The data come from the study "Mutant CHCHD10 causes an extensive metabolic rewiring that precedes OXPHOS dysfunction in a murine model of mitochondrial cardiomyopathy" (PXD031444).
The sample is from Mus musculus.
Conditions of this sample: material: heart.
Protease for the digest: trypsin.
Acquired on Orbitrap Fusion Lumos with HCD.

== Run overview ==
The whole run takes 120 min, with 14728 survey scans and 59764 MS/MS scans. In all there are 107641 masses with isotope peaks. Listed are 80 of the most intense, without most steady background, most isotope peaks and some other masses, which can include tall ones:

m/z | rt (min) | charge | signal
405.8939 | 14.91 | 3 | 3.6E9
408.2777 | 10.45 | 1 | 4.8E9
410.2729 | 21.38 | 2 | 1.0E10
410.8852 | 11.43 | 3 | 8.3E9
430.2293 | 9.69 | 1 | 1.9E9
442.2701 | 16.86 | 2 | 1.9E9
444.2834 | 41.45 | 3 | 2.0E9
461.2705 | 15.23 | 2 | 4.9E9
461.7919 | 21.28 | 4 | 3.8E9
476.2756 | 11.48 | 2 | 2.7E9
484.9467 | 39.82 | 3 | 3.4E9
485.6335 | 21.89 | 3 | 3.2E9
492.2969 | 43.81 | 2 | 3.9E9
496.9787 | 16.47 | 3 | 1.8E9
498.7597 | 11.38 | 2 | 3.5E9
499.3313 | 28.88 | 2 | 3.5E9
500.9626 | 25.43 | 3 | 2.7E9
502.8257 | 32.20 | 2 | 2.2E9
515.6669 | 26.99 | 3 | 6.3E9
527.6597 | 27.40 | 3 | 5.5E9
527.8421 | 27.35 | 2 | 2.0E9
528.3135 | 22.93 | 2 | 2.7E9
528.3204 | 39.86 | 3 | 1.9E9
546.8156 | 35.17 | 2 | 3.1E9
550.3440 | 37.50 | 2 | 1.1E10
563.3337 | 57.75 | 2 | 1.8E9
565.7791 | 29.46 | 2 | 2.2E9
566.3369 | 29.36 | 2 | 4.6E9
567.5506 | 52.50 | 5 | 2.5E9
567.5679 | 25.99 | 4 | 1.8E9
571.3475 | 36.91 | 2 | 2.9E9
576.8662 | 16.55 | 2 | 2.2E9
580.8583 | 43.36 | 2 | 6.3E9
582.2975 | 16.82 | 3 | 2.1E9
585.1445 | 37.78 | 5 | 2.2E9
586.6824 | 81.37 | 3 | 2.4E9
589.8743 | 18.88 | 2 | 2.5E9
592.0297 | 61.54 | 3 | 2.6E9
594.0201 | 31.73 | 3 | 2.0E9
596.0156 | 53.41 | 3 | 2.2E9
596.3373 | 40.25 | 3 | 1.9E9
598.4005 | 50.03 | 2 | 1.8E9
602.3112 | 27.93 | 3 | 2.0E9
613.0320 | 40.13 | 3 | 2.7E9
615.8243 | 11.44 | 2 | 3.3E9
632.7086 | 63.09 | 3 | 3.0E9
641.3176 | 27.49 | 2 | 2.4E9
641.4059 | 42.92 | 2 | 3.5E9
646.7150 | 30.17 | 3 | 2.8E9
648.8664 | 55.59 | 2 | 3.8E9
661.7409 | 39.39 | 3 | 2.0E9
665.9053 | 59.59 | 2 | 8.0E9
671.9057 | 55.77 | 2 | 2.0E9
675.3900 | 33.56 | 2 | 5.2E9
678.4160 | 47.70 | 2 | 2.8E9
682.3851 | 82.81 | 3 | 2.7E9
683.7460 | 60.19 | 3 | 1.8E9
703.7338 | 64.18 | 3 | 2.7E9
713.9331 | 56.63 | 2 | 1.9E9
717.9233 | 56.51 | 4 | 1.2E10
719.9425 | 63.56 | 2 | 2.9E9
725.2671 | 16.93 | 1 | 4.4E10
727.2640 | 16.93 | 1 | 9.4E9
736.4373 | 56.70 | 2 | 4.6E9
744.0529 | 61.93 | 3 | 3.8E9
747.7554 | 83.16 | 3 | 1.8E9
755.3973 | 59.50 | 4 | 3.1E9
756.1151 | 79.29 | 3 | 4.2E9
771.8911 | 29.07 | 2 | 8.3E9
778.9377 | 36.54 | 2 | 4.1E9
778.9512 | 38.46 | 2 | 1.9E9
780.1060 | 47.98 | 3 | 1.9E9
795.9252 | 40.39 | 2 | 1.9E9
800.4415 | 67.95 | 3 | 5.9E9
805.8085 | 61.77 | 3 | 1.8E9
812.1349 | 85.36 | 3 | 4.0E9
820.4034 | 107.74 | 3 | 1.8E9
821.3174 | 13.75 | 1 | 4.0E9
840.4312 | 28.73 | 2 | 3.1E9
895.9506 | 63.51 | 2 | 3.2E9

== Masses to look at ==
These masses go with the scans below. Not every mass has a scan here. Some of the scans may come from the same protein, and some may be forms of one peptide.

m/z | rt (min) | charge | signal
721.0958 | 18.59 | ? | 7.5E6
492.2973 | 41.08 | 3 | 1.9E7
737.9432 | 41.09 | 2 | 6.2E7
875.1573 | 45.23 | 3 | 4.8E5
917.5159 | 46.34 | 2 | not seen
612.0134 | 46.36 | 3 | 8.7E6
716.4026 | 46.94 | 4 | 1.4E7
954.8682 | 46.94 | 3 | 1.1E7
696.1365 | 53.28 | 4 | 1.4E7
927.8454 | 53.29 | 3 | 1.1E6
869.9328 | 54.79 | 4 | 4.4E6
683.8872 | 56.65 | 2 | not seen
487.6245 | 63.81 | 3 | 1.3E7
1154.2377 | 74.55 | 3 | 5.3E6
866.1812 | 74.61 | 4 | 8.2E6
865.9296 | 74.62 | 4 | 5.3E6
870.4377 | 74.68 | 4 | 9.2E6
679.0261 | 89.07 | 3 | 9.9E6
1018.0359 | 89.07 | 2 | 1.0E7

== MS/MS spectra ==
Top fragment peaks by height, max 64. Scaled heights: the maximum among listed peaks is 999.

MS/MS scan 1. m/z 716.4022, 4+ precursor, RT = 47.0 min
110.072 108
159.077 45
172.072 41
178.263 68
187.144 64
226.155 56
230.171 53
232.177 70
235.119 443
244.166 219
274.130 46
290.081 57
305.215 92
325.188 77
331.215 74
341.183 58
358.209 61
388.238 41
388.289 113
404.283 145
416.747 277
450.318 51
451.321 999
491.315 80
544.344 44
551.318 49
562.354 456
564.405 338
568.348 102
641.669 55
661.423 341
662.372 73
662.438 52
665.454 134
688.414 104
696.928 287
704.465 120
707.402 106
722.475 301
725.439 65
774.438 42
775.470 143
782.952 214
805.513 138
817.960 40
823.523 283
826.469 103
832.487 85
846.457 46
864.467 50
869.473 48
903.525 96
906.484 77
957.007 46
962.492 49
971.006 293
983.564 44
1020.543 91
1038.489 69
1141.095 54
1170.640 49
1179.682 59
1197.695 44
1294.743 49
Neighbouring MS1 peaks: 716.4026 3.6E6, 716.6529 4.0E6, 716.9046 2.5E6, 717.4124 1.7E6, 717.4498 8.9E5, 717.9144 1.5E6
Fragment ions:
- 451.321: y(1) +K(+304.21)
- 564.405: y(2) +I
- 665.454: y(3) +T
- 722.475: y(4) +G
- 823.523: y(5) +T
- 404.283: b(1) +(+304.21)-V
- 491.315: b(2) +S
- 562.354: b(3) +A
- 661.423: b(4) +V
- 775.470: b(5) +N
- 832.487: b(6) +G
- 903.525: b(7) +A
- 696.928: b(9)++ +GK(+304.21)
- 725.439: b(10)++ +G
- 782.952: b(11)++ +D
- 826.469: b(12)++ +S
- 906.484: b(13)++ +C(+57.02)
- 971.006: b(14)++ +E
- 1020.543: b(15)++ +V
- 704.465: y(4)-H2O
- 805.513: y(5)-H2O
- 544.344: b(3)-H2O
- 688.414: b(9)-NH3++
- 774.438: b(11)-NH3++
- 817.960: b(12)-NH3++
- 962.492: b(14)-NH3++
- 1141.095: b(18)-H2O++
- 159.077: internal-SA
- 172.072: internal-NG
- 290.081: internal-C(+57.02)E
- 305.215: whole tag
Sequence: (+304.21)-VSAVNGAGK(+304.21)GDSC(+57.02)EVTGTIK(+304.21)
Probability: 99%
Protein: Titin (Ttn, A2ASS6)

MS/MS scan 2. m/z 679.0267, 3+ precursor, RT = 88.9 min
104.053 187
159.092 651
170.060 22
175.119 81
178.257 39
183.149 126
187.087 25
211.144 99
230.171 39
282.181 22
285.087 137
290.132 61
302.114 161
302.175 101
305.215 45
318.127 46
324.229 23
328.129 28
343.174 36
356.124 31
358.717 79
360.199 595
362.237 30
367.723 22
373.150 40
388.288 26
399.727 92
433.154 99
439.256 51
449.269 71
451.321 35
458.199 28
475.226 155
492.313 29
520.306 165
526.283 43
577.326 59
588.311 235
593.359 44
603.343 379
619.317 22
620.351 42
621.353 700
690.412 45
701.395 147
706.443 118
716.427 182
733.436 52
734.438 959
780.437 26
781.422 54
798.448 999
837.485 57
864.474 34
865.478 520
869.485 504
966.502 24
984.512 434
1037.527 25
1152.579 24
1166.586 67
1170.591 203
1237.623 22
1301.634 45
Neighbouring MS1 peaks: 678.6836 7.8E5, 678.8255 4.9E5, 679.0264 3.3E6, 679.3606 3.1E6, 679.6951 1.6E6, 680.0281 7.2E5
Fragment ions:
- 175.119: y(1) +R
- 360.199: y(4) +GGA
- 475.226: y(5) +D
- 588.311: y(6) +L
- 701.395: y(7) +L
- 798.448: y(8) +P
- 399.727: y(8)++
- 869.485: y(9) +A
- 984.512: y(10) +D
- 1170.591: y(11) +W
- 1301.634: y(12) +M
- 362.237: b(1) +(+304.21)-G
- 449.269: b(2) +S
- 520.306: b(3) +A
- 621.353: b(4) +T
- 734.438: b(5) +L
- 865.478: b(6) +M
- 1166.586: b(8) +WD
- 1237.623: b(9) +A
- 343.174: y(4)-NH3
- 458.199: y(5)-NH3
- 780.437: y(8)-H2O
- 781.422: y(8)-NH3
- 966.502: y(10)-H2O
- 1152.579: y(11)-H2O
- 603.343: b(4)-H2O
- 716.427: b(5)-H2O
- 492.313: a(3)
- 593.359: a(4)
- 706.443: a(5)
- 837.485: a(6)
- 183.149: internal-PL-CO
- 211.144: internal-PL
- 282.181: internal-APL
- 290.132: internal-MW-CO
- 302.114: internal-WD
- 318.127: internal-MW
- 324.229: internal-PLL
- 373.150: internal-WDA
- 433.154: internal-MWD
- 439.256: internal-PLLD
- 104.053: imm M
- 159.092: imm W
- 305.215: whole tag
Sequence: (+304.21)-GSATLMWDAPLLDGGAR
Probability: 99%
Protein: Titin (Ttn, A2ASS6)

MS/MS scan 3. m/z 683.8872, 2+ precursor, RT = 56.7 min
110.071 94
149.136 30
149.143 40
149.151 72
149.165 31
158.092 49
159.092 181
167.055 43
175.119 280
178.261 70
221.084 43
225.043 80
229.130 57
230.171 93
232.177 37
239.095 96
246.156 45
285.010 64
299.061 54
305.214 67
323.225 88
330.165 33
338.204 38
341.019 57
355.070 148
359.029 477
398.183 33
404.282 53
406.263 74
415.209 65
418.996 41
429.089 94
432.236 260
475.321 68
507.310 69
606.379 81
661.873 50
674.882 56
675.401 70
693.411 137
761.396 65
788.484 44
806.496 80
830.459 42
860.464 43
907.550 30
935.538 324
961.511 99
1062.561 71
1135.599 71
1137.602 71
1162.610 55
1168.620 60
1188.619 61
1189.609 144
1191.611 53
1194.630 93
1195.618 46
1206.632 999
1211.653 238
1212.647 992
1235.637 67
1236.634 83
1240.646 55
Fragment ions:
- 175.119: y(1) +R
- 246.156: y(2) +A
- 432.236: y(3) +W
- 761.396: y(6) +SLE
- 860.464: y(7) +V
- 961.511: y(8) +T
- 406.263: b(1) +(+304.21)-T
- 507.310: b(2) +T
- 606.379: b(3) +V
- 693.411: b(4) +S
- 806.496: b(5) +L
- 935.538: b(6) +E
- 158.092: y(1)-NH3
- 229.130: y(2)-NH3
- 415.209: y(3)-NH3
- 675.401: b(4)-H2O
- 788.484: b(5)-H2O
- 674.882: precursor-H2O++
- 330.165: internal-SLE
- 159.092: imm W
- 305.214: whole tag
Sequence: (+304.21)-TTVSLEWAR
Probability: 99%
Protein: Titin (Ttn, A2ASS6)

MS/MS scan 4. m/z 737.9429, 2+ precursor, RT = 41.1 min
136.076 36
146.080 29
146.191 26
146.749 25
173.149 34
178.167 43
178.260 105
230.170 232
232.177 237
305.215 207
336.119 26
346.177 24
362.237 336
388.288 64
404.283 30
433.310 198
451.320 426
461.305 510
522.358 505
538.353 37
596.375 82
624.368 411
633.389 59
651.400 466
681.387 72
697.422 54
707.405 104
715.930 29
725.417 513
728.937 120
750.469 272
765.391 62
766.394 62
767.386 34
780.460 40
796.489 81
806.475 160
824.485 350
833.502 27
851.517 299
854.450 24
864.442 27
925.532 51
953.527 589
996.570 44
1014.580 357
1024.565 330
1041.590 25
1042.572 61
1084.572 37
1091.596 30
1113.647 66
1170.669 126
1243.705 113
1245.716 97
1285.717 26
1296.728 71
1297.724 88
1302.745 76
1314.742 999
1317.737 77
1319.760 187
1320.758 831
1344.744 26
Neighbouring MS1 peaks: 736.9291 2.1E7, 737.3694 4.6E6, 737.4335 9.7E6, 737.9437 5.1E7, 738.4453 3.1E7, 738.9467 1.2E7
Fragment ions:
- 451.320: y(1) +K(+304.21)
- 522.358: y(2) +A
- 651.400: y(3) +E
- 750.469: y(4) +V
- 851.517: y(5) +T
- 1014.580: y(6) +Y
- 1113.647: y(7) +V
- 362.237: b(1) +(+304.21)-G
- 461.305: b(2) +V
- 624.368: b(3) +Y
- 725.417: b(4) +T
- 824.485: b(5) +V
- 953.527: b(6) +E
- 1024.565: b(7) +A
- 633.389: y(3)-H2O
- 833.502: y(5)-H2O
- 996.570: y(6)-H2O
- 707.405: b(4)-H2O
- 806.475: b(5)-H2O
- 433.310: a(2)
- 596.375: a(3)
- 697.422: a(4)
- 796.489: a(5)
- 925.532: a(6)
- 728.937: precursor-H2O++
- 136.076: imm Y
- 305.215: whole tag
Sequence: (+304.21)-GVYTVEAK(+304.21)
Probability: 99%
Protein: Titin (Ttn, A2ASS6)

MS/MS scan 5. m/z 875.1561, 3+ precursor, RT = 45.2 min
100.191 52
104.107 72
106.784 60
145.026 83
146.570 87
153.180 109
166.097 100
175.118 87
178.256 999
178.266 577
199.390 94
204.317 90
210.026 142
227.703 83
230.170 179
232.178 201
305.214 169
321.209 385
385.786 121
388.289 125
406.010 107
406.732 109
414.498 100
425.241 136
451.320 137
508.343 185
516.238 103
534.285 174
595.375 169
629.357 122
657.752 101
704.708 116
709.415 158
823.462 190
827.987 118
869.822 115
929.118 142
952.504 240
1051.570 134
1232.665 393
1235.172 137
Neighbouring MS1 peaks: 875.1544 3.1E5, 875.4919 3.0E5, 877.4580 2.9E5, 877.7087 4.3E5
Fragment ions:
- 451.320: y(1) +K(+304.21)
- 508.343: y(2) +G
- 595.375: y(3) +S
- 709.415: y(4) +N
- 823.462: y(5) +N
- 952.504: y(6) +E
- 1051.570: y(7) +V
- 534.285: b(2) +(+304.21)-ND
- 629.357: b(6)++
- 305.214: whole tag
Sequence: (+304.21)-NDAGK(+304.21)YTLTVENNSGK(+304.21)
Probability: 99%
Protein: Titin (Ttn, A2ASS6)

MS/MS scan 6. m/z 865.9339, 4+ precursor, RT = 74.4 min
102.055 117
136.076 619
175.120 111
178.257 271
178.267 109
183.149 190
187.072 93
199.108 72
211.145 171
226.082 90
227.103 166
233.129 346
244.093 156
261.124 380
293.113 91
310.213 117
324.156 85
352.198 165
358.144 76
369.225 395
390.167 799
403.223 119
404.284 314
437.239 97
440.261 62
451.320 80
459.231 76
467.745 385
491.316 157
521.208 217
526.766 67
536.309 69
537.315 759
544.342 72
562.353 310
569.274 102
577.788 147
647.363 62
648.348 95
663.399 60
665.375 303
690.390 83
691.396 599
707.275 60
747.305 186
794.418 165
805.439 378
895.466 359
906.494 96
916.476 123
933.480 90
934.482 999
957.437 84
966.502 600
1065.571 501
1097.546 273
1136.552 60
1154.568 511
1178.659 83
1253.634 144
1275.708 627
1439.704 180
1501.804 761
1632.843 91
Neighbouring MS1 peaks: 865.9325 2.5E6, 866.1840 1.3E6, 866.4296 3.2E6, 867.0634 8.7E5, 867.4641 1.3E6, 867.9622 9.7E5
Fragment ions:
- 175.120: y(1) +R
- 369.225: y(3) +PP
- 440.261: y(4) +A
- 537.315: y(5) +P
- 665.375: y(6) +Q
- 794.418: y(7) +E
- 895.466: y(8) +T
- 966.502: y(9) +A
- 1065.571: y(10) +V
- 1178.659: y(11) +I
- 1275.708: y(12) +P
- 1501.804: y(14) +PE
- 1632.843: y(15) +M
- 404.284: b(1) +(+304.21)-V
- 491.316: b(2) +S
- 562.353: b(3) +A
- 691.396: b(4) +E
- 805.439: b(5) +N
- 934.482: b(6) +E
- 1097.546: b(7) +Y
- 1154.568: b(8) +G
- 1253.634: b(9) +V
- 1439.704: b(11) +GE
- 352.198: y(3)-NH3
- 648.348: y(6)-NH3
- 544.342: b(3)-H2O
- 916.476: b(6)-H2O
- 1136.552: b(8)-H2O
- 663.399: a(4)
- 183.149: internal-PI-CO
- 187.072: internal-GE
- 199.108: internal-EP-CO
- 211.145: internal-PI
- 226.082: internal-EN-H2O
- 227.103: internal-EP
- 233.129: internal-PY-CO
- 244.093: internal-EN
- 261.124: internal-PY
- 293.113: internal-EY
- 310.213: internal-PIV
- 324.156: internal-PEP
- 358.144: internal-EMP
- 390.167: internal-EPY
- 437.239: internal-PEPI
- 521.208: internal-PYEM
- 536.309: internal-PEPIV
- 747.305: internal-PYEMPE
- 102.055: imm E
- 136.076: imm Y
Sequence: (+304.21)-VSAENEYGVGEPYEMPEPIVATEQPAPPR
Probability: 99%
Protein: Titin (Ttn, A2ASS6)

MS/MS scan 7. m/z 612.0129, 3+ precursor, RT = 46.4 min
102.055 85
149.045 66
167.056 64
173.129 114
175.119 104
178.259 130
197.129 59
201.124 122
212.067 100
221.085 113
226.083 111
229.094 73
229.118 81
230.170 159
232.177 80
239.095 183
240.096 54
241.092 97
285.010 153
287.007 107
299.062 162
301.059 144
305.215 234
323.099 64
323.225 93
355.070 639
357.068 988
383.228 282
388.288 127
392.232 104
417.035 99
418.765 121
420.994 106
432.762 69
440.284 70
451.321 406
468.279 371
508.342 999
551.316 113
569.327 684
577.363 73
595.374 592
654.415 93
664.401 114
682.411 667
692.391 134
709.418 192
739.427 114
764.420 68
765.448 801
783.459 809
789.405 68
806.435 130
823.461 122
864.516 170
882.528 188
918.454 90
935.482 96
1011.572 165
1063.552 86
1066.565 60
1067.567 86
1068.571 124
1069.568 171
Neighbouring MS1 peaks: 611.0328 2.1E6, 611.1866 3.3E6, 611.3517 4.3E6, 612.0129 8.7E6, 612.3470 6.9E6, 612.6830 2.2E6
Relative to scan 5, the neutral mass is about 789.43 Da lighter. Shared peaks include that scan's y(1), y(2), y(3), y(4) and y(5).
Fragment ions:
- 451.321: y(1) +K(+304.21)
- 508.342: y(2) +G
- 595.374: y(3) +S
- 709.418: y(4) +N
- 823.461: y(5) +N
- 468.279: b(1) +(+304.21)-Y
- 569.327: b(2) +T
- 682.411: b(3) +L
- 783.459: b(4) +T
- 882.528: b(5) +V
- 1011.572: b(6) +E
- 577.363: y(3)-H2O
- 692.391: y(4)-NH3
- 806.435: y(5)-NH3
- 935.482: y(6)-NH3
- 551.316: b(2)-H2O
- 664.401: b(3)-H2O
- 765.448: b(4)-H2O
- 864.516: b(5)-H2O
- 440.284: a(1)
- 654.415: a(3)
- 173.129: internal-TV-CO
- 201.124: internal-TV
- 229.094: internal-NN
- 229.118: internal-VE
- 102.055: imm E
- 305.215: whole tag
Sequence: (+304.21)-YTLTVENNSGK(+304.21)
Probability: 99%
Protein: Titin (Ttn, A2ASS6)

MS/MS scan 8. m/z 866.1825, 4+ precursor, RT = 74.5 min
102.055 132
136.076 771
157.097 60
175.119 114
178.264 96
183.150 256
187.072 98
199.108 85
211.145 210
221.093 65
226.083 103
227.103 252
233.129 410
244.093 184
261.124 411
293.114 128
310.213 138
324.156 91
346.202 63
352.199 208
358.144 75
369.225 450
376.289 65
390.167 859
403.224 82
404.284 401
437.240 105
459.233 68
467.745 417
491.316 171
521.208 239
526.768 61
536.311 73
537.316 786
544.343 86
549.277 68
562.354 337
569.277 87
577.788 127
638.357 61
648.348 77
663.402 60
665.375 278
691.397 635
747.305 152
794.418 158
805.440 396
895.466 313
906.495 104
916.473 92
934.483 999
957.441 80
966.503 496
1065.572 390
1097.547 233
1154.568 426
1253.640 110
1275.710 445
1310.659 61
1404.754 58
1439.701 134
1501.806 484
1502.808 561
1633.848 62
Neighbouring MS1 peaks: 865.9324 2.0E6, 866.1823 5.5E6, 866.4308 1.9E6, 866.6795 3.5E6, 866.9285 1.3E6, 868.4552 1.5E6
Fragment ions:
- 175.119: y(1) +R
- 369.225: y(3) +PP
- 537.316: y(5) +PA
- 665.375: y(6) +Q
- 794.418: y(7) +E
- 895.466: y(8) +T
- 966.503: y(9) +A
- 1065.572: y(10) +V
- 1275.710: y(12) +PI
- 638.357: y(12)++
- 1404.754: y(13) +E
- 1501.806: y(14) +P
- 404.284: b(1) +(+304.21)-V
- 491.316: b(2) +S
- 562.354: b(3) +A
- 691.397: b(4) +E
- 805.440: b(5) +N
- 934.483: b(6) +E
- 1097.547: b(7) +Y
- 1154.568: b(8) +G
- 1253.640: b(9) +V
- 1310.659: b(10) +G
- 1439.701: b(11) +E
- 352.199: y(3)-NH3
- 648.348: y(6)-NH3
- 544.343: b(3)-H2O
- 916.473: b(6)-H2O
- 376.289: a(1)
- 663.402: a(4)
- 157.097: internal-GV
- 183.150: internal-PI-CO
- 187.072: internal-GE
- 199.108: internal-EP-CO
- 211.145: internal-PI
- 221.093: internal-YG
- 226.083: internal-EN-H2O
- 227.103: internal-EP
- 233.129: internal-PY-CO
- 244.093: internal-EN
- 261.124: internal-PY
- 293.114: internal-EY
- 310.213: internal-PIV
- 324.156: internal-PEP
- 358.144: internal-EMP
- 390.167: internal-EPY
- 437.240: internal-PEPI
- 521.208: internal-PYEM
- 536.311: internal-PEPIV
- 747.305: internal-PYEMPE
- 102.055: imm E
- 136.076: imm Y
- 1502.808: y(14) M+1
Sequence: (+304.21)-VSAENEYGVGEPYEMPEPIVATEQPAPPR isolated at M+1
Probability: 99%
Protein: Titin (Ttn, A2ASS6)

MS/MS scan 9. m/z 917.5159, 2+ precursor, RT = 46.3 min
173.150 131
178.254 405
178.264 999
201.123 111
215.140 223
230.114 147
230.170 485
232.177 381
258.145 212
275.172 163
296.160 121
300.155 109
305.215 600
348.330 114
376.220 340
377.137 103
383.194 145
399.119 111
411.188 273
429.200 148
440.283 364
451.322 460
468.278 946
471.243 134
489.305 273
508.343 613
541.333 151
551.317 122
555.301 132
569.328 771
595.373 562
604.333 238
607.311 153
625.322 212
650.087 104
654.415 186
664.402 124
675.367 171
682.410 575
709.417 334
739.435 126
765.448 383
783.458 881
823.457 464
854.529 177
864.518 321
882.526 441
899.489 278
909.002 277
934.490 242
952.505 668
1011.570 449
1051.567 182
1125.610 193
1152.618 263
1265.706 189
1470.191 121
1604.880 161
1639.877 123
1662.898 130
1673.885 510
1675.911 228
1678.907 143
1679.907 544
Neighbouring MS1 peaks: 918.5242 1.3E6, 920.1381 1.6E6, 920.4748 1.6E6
Same neutral mass as scan 7, at another charge and at about the same time. Shared peaks include that scan's b(4), b(5), b(6), y(1), y(2), y(3), y(4) and y(5).
Fragment ions:
- 451.322: y(1) +K(+304.21)
- 508.343: y(2) +G
- 595.373: y(3) +S
- 709.417: y(4) +N
- 823.457: y(5) +N
- 952.505: y(6) +E
- 1051.567: y(7) +V
- 1152.618: y(8) +T
- 1265.706: y(9) +L
- 468.278: b(1) +(+304.21)-Y
- 569.328: b(2) +T
- 682.410: b(3) +L
- 783.458: b(4) +T
- 882.526: b(5) +V
- 1011.570: b(6) +E
- 1125.610: b(7) +N
- 934.490: y(6)-H2O
- 675.367: y(10)-NH3++
- 551.317: b(2)-H2O
- 664.402: b(3)-H2O
- 765.448: b(4)-H2O
- 864.518: b(5)-H2O
- 440.283: a(1)
- 541.333: a(2)
- 654.415: a(3)
- 854.529: a(5)
- 909.002: precursor-NH3++
- 201.123: internal-TV
- 215.140: internal-TL
- 305.215: whole tag
Sequence: (+304.21)-YTLTVENNSGK(+304.21)
Probability: 99%
Protein: Titin (Ttn, A2ASS6)

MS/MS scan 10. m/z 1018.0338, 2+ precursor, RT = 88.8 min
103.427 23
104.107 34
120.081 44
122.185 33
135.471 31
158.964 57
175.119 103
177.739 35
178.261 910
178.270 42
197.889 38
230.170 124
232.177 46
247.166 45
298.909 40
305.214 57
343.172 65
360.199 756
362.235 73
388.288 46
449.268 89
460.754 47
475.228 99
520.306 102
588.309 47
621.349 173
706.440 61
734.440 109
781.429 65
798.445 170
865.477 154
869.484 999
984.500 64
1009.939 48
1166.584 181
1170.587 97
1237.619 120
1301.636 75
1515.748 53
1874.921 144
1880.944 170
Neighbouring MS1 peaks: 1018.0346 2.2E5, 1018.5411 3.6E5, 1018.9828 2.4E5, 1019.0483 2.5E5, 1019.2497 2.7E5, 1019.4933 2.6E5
The same neutral mass as scan 2, in a different charge state and at about the same time. Recurring here: scan 2's y(1), y(4), y(5), y(6), y(8), y(9), y(11) and y(12).
Fragment ions:
- 175.119: y(1) +R
- 360.199: y(4) +GGA
- 475.228: y(5) +D
- 588.309: y(6) +L
- 798.445: y(8) +PL
- 869.484: y(9) +A
- 1170.587: y(11) +WD
- 1301.636: y(12) +M
- 1515.748: y(14) +TL
- 362.235: b(1) +(+304.21)-G
- 449.268: b(2) +S
- 520.306: b(3) +A
- 621.349: b(4) +T
- 734.440: b(5) +L
- 865.477: b(6) +M
- 1166.584: b(8) +WD
- 1237.619: b(9) +A
- 343.172: y(4)-NH3
- 706.440: a(5)
- 305.214: whole tag
Sequence: (+304.21)-GSATLMWDAPLLDGGAR
Probability: 99%
Protein: Titin (Ttn, A2ASS6)

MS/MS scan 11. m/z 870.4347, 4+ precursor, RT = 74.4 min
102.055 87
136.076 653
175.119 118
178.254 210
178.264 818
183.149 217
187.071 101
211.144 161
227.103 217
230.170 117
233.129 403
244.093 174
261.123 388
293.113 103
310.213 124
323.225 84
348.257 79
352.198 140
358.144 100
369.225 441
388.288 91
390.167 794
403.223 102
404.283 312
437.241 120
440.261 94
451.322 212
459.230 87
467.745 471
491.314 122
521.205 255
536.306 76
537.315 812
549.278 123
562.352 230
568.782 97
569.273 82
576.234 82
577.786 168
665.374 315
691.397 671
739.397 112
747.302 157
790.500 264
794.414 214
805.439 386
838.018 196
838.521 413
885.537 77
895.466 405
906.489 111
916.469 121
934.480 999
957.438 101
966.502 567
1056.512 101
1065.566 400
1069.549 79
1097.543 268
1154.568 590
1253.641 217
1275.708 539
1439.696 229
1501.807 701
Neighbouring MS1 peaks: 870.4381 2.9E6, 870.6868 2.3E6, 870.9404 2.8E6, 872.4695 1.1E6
Fragment ions:
- 175.119: y(1) +R
- 369.225: y(3) +PP
- 440.261: y(4) +A
- 537.315: y(5) +P
- 665.374: y(6) +Q
- 794.414: y(7) +E
- 895.466: y(8) +T
- 966.502: y(9) +A
- 1065.566: y(10) +V
- 1275.708: y(12) +PI
- 1501.807: y(14) +PE
- 404.283: b(1) +(+304.21)-V
- 491.314: b(2) +S
- 562.352: b(3) +A
- 691.397: b(4) +E
- 805.439: b(5) +N
- 934.480: b(6) +E
- 1097.543: b(7) +Y
- 1154.568: b(8) +G
- 1253.641: b(9) +V
- 1439.696: b(11) +GE
- 352.198: y(3)-NH3
- 916.469: b(6)-H2O
- 906.489: a(6)
- 1069.549: a(7)
- 183.149: internal-PI-CO
- 187.071: internal-GE
- 211.144: internal-PI
- 227.103: internal-EP
- 233.129: internal-PY-CO
- 244.093: internal-EN
- 261.123: internal-PY
- 293.113: internal-EY
- 310.213: internal-PIV
- 390.167: internal-EPY
- 437.241: internal-PEPI
- 536.306: internal-PEPIV
- 102.055: imm E
- 136.076: imm Y
Sequence: (+304.21)-VSAENEYGVGEPYEM(+15.99)PEPIVATEQPAPPR isolated at M+2
Probability: 85%
Runners-up: (+304.21)-VSAENEYGVGEP(+15.99)YEMPEPIVATEQPAPPR isolated at M+2 (confidence 10%)
Localization is not certain.
Protein: Titin (Ttn, A2ASS6)

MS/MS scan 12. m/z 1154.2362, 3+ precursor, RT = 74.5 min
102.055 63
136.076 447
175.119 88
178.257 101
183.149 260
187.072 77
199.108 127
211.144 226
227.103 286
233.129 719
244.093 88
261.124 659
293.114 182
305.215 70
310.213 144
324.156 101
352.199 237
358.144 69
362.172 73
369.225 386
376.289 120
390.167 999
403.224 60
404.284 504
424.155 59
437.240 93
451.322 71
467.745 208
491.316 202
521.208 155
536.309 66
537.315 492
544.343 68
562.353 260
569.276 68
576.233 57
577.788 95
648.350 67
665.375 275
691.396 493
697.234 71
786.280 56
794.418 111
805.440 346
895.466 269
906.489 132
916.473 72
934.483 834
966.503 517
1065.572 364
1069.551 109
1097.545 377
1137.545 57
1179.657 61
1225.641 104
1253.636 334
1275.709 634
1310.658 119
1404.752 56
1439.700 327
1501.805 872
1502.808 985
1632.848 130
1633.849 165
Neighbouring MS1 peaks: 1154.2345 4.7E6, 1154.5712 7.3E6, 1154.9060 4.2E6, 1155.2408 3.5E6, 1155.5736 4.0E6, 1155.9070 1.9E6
Same neutral mass as scan 6, at another charge and at about the same time. Shared peaks include scan 6's y(6), y(7), y(8), y(9), y(10), y(12), y(14) and y(15).
Fragment ions:
- 175.119: y(1) +R
- 369.225: y(3) +PP
- 537.315: y(5) +PA
- 665.375: y(6) +Q
- 794.418: y(7) +E
- 895.466: y(8) +T
- 966.503: y(9) +A
- 1065.572: y(10) +V
- 1275.709: y(12) +PI
- 1404.752: y(13) +E
- 1501.805: y(14) +P
- 1632.848: y(15) +M
- 404.284: b(1) +(+304.21)-V
- 491.316: b(2) +S
- 562.353: b(3) +A
- 691.396: b(4) +E
- 805.440: b(5) +N
- 934.483: b(6) +E
- 1097.545: b(7) +Y
- 1253.636: b(9) +GV
- 1310.658: b(10) +G
- 1439.700: b(11) +E
- 352.199: y(3)-NH3
- 648.350: y(6)-NH3
- 544.343: b(3)-H2O
- 916.473: b(6)-H2O
- 1137.545: b(8)-NH3
- 376.289: a(1)
- 906.489: a(6)
- 1069.551: a(7)
- 1225.641: a(9)
- 183.149: internal-PI-CO
- 187.072: internal-GE
- 199.108: internal-EP-CO
- 211.144: internal-PI
- 227.103: internal-EP
- 233.129: internal-PY-CO
- 244.093: internal-EN
- 261.124: internal-PY
- 293.114: internal-EY
- 310.213: internal-PIV
- 324.156: internal-PEP
- 358.144: internal-EMP
- 390.167: internal-EPY
- 424.155: internal-YEM
- 437.240: internal-PEPI
- 521.208: internal-PYEM
- 536.309: internal-PEPIV
- 102.055: imm E
- 136.076: imm Y
- 305.215: whole tag
- 1502.808: y(14) M+1
- 1633.849: y(15) M+1
Sequence: (+304.21)-VSAENEYGVGEPYEMPEPIVATEQPAPPR
Probability: 99%
Protein: Titin (Ttn, A2ASS6)

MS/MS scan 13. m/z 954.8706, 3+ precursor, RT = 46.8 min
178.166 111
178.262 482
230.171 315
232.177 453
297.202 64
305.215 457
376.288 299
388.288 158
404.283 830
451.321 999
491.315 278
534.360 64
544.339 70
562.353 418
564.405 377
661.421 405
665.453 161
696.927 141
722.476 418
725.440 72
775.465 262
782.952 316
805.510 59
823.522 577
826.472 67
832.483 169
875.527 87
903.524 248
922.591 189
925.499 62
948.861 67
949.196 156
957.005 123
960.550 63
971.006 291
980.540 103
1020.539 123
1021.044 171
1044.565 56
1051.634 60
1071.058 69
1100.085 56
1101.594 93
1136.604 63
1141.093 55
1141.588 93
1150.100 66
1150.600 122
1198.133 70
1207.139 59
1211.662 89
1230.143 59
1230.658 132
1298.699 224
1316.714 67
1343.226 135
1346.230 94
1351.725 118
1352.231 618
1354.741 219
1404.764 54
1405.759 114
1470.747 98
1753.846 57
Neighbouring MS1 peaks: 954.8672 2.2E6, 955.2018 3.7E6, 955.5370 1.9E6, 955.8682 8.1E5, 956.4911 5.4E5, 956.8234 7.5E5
Same neutral mass as scan 1, at another charge and at about the same time. Recurring here: scan 1's b(12)++, b(14)++, b(15)++, y(1), y(2), y(3), y(4) and y(5).
Fragment ions:
- 451.321: y(1) +K(+304.21)
- 564.405: y(2) +I
- 665.453: y(3) +T
- 722.476: y(4) +G
- 823.522: y(5) +T
- 922.591: y(6) +V
- 1051.634: y(7) +E
- 1211.662: y(8) +C(+57.02)
- 1298.699: y(9) +S
- 1470.747: y(11) +GD
- 980.540: y(13)++ +GK(+304.21)
- 1044.565: y(15)++ +GA
- 1101.594: y(16)++ +N
- 404.283: b(1) +(+304.21)-V
- 491.315: b(2) +S
- 562.353: b(3) +A
- 661.421: b(4) +V
- 775.465: b(5) +N
- 832.483: b(6) +G
- 903.524: b(7) +A
- 960.550: b(8) +G
- 696.927: b(9)++ +K(+304.21)
- 725.440: b(10)++ +G
- 782.952: b(11)++ +D
- 826.472: b(12)++ +S
- 971.006: b(14)++ +C(+57.02)E
- 1020.539: b(15)++ +V
- 1071.058: b(16)++ +T
- 1150.100: b(18)++ +GT
- 805.510: y(5)-H2O
- 544.339: b(3)-H2O
- 1141.093: b(18)-H2O++
- 1141.588: b(18)-NH3++
- 1198.133: b(19)-NH3++
- 376.288: a(1)
- 534.360: a(3)
- 875.527: a(7)
- 948.861: precursor-H2O+++
- 949.196: precursor-NH3+++
- 305.215: whole tag
- 1021.044: b(15)++ M+1
- 1150.600: b(18)++ M+1
Sequence: (+304.21)-VSAVNGAGK(+304.21)GDSC(+57.02)EVTGTIK(+304.21)
Probability: 99%
Protein: Titin (Ttn, A2ASS6)

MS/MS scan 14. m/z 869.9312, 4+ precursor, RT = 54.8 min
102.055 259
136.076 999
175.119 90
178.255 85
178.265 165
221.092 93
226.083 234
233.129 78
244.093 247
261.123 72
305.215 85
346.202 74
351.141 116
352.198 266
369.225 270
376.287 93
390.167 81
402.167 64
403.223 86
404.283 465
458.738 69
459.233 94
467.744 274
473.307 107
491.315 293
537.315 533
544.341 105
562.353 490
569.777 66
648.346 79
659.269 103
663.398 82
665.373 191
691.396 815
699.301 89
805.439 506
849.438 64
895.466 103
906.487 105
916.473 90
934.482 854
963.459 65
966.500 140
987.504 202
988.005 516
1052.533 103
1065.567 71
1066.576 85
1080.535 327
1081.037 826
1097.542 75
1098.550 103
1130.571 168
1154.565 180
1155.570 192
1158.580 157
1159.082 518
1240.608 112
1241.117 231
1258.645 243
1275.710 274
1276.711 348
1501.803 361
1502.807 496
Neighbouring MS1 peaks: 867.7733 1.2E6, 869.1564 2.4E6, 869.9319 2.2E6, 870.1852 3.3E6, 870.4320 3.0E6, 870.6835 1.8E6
Relative to scan 6, the neutral mass is about 15.99 Da heavier. Recurring here: that scan's y(3), y(5), y(6), y(8), y(9), y(10), y(12) and y(14).
Fragment ions:
- 175.119: y(1) +R
- 369.225: y(3) +PP
- 537.315: y(5) +PA
- 665.373: y(6) +Q
- 895.466: y(8) +TE
- 966.500: y(9) +A
- 1065.567: y(10) +V
- 1275.710: y(12) +PI
- 1501.803: y(14) +PE
- 404.283: b(1) +(+304.21)-V
- 491.315: b(2) +S
- 562.353: b(3) +A
- 691.396: b(4) +E
- 805.439: b(5) +N
- 934.482: b(6) +E
- 1097.542: b(7) +Y
- 1154.565: b(8) +G
- 352.198: y(3)-NH3
- 648.346: y(6)-NH3
- 473.307: b(2)-H2O
- 544.341: b(3)-H2O
- 916.473: b(6)-H2O
- 376.287: a(1)
- 663.398: a(4)
- 906.487: a(6)
- 221.092: internal-YG
- 226.083: internal-EN-H2O
- 233.129: internal-PY-CO
- 244.093: internal-EN
- 261.123: internal-PY
- 390.167: internal-EPY
- 102.055: imm E
- 136.076: imm Y
- 305.215: whole tag
- 1066.576: y(10) M+1
- 1155.570: b(8) M+1
- 1276.711: y(12) M+1
- 1502.807: y(14) M+1
Sequence: (+304.21)-VSAENEYGVGEPYEM(+15.99)PEPIVATEQPAPPR
Probability: 99%
Protein: Titin (Ttn, A2ASS6)

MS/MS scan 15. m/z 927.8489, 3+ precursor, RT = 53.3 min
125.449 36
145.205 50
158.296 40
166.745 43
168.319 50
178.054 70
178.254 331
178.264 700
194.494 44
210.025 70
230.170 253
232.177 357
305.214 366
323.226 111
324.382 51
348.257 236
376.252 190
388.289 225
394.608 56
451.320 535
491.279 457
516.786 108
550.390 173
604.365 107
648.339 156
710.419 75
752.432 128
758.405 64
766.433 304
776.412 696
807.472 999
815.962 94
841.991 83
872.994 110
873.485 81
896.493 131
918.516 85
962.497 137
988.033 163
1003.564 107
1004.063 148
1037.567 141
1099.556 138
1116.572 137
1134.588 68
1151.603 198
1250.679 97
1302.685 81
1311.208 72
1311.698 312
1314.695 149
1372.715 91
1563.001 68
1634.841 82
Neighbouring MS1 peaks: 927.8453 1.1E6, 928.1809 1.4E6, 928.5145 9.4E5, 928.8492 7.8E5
Fragment ions:
- 451.320: y(1) +K(+304.21)
- 550.390: y(2) +V
- 710.419: y(3) +C(+57.02)
- 807.472: y(4) +P
- 1037.567: y(6) +TE
- 1151.603: y(7) +N
- 1250.679: y(8) +V
- 841.991: y(9)++ +K(+304.21)
- 1003.564: y(11)++ +WH
- 376.252: b(1) +(+304.21)-A
- 491.279: b(2) +D
- 604.365: b(3) +L
- 776.412: b(5) +GD
- 962.497: b(6) +W
- 1099.556: b(7) +H
- 766.433: b(8)++ +K(+304.21)
- 815.962: b(9)++ +V
- 872.994: b(10)++ +N
- 988.033: b(12)++ +TE
- 1116.572: b(14)++ +PC(+57.02)
- 918.516: y(5)-H2O
- 1134.588: y(7)-NH3
- 758.405: b(5)-H2O
- 348.257: a(1)
- 305.214: whole tag
- 1004.063: y(11)++ M+1
Sequence: (+304.21)-ADLGDWHK(+304.21)VNTEPC(+57.02)VK(+304.21)
Probability: 99%
Protein: Titin (Ttn, A2ASS6)

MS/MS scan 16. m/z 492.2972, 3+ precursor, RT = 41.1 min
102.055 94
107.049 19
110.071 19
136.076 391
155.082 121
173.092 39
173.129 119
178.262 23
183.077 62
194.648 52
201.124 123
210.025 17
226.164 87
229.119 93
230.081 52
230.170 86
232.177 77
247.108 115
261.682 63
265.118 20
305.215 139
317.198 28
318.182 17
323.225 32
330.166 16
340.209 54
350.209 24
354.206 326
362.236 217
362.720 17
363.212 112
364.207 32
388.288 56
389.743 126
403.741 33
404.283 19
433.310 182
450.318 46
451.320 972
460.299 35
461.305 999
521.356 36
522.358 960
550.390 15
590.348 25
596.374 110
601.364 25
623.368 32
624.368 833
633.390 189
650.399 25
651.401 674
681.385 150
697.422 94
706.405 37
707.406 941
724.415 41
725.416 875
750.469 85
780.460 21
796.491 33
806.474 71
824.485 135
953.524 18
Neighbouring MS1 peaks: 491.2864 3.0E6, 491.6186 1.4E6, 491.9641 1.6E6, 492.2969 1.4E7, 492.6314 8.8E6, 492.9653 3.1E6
Same neutral mass as scan 4, in a different charge state and at about the same time. The peaks in common include that scan's b(3), b(4), b(5), b(6), y(1), y(2), y(3) and y(4).
Fragment ions:
- 451.320: y(1) +K(+304.21)
- 226.164: y(1)++
- 522.358: y(2) +A
- 261.682: y(2)++
- 651.401: y(3) +E
- 750.469: y(4) +V
- 362.236: b(1) +(+304.21)-G
- 461.305: b(2) +V
- 624.368: b(3) +Y
- 725.416: b(4) +T
- 824.485: b(5) +V
- 953.524: b(6) +E
- 633.390: y(3)-H2O
- 317.198: y(3)-H2O++
- 707.406: b(4)-H2O
- 806.474: b(5)-H2O
- 433.310: a(2)
- 596.374: a(3)
- 697.422: a(4)
- 796.491: a(5)
- 173.129: internal-TV-CO
- 201.124: internal-TV
- 229.119: internal-VE
- 247.108: internal-YT-H2O
- 265.118: internal-YT
- 330.166: internal-TVE
- 102.055: imm E
- 136.076: imm Y
- 305.215: whole tag
Sequence: (+304.21)-GVYTVEAK(+304.21)
Probability: 99%
Protein: Titin (Ttn, A2ASS6)

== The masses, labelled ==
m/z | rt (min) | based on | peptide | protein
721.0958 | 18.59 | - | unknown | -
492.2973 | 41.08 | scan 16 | (+304.21)-GVYTVEAK(+304.21) | Ttn
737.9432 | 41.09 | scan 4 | (+304.21)-GVYTVEAK(+304.21) | Ttn
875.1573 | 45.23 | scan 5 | (+304.21)-NDAGK(+304.21)YTLTVENNSGK(+304.21) | Ttn
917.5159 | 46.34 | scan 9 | (+304.21)-YTLTVENNSGK(+304.21) | Ttn
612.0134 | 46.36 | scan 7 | (+304.21)-YTLTVENNSGK(+304.21) | Ttn
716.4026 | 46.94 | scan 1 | (+304.21)-VSAVNGAGK(+304.21)GDSC(+57.02)EVTGTIK(+304.21) | Ttn
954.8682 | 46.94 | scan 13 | (+304.21)-VSAVNGAGK(+304.21)GDSC(+57.02)EVTGTIK(+304.21) | Ttn
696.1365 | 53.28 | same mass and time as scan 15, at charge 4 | (+304.21)-ADLGDWHK(+304.21)VNTEPC(+57.02)VK(+304.21) | Ttn
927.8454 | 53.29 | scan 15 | (+304.21)-ADLGDWHK(+304.21)VNTEPC(+57.02)VK(+304.21) | Ttn
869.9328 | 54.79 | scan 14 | (+304.21)-VSAENEYGVGEPYEM(+15.99)PEPIVATEQPAPPR | Ttn
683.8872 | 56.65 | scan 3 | (+304.21)-TTVSLEWAR | Ttn
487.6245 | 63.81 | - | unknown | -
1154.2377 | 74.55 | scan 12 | (+304.21)-VSAENEYGVGEPYEMPEPIVATEQPAPPR | Ttn
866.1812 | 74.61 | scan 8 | (+304.21)-VSAENEYGVGEPYEMPEPIVATEQPAPPR isolated at M+1 | Ttn
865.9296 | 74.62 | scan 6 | (+304.21)-VSAENEYGVGEPYEMPEPIVATEQPAPPR | Ttn
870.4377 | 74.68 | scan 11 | (+304.21)-VSAENEYGVGEPYEM(+15.99)PEPIVATEQPAPPR isolated at M+2 (site uncertain) | Ttn
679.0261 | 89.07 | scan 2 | (+304.21)-GSATLMWDAPLLDGGAR | Ttn
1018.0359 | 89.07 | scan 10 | (+304.21)-GSATLMWDAPLLDGGAR | Ttn

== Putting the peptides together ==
- Scans 1, 2, 3, 4, 5, 6, 7, 8, 9, 10, 11, 12, 13, 14, 15 and 16: 8 peptides of Titin (Ttn, A2ASS6). These scans cover residues 29816-29823, 30057-30065, 30084-30099, 30117-30136, 30210-30225, 30252-30268 and 30311-30339 of its 35213 residues.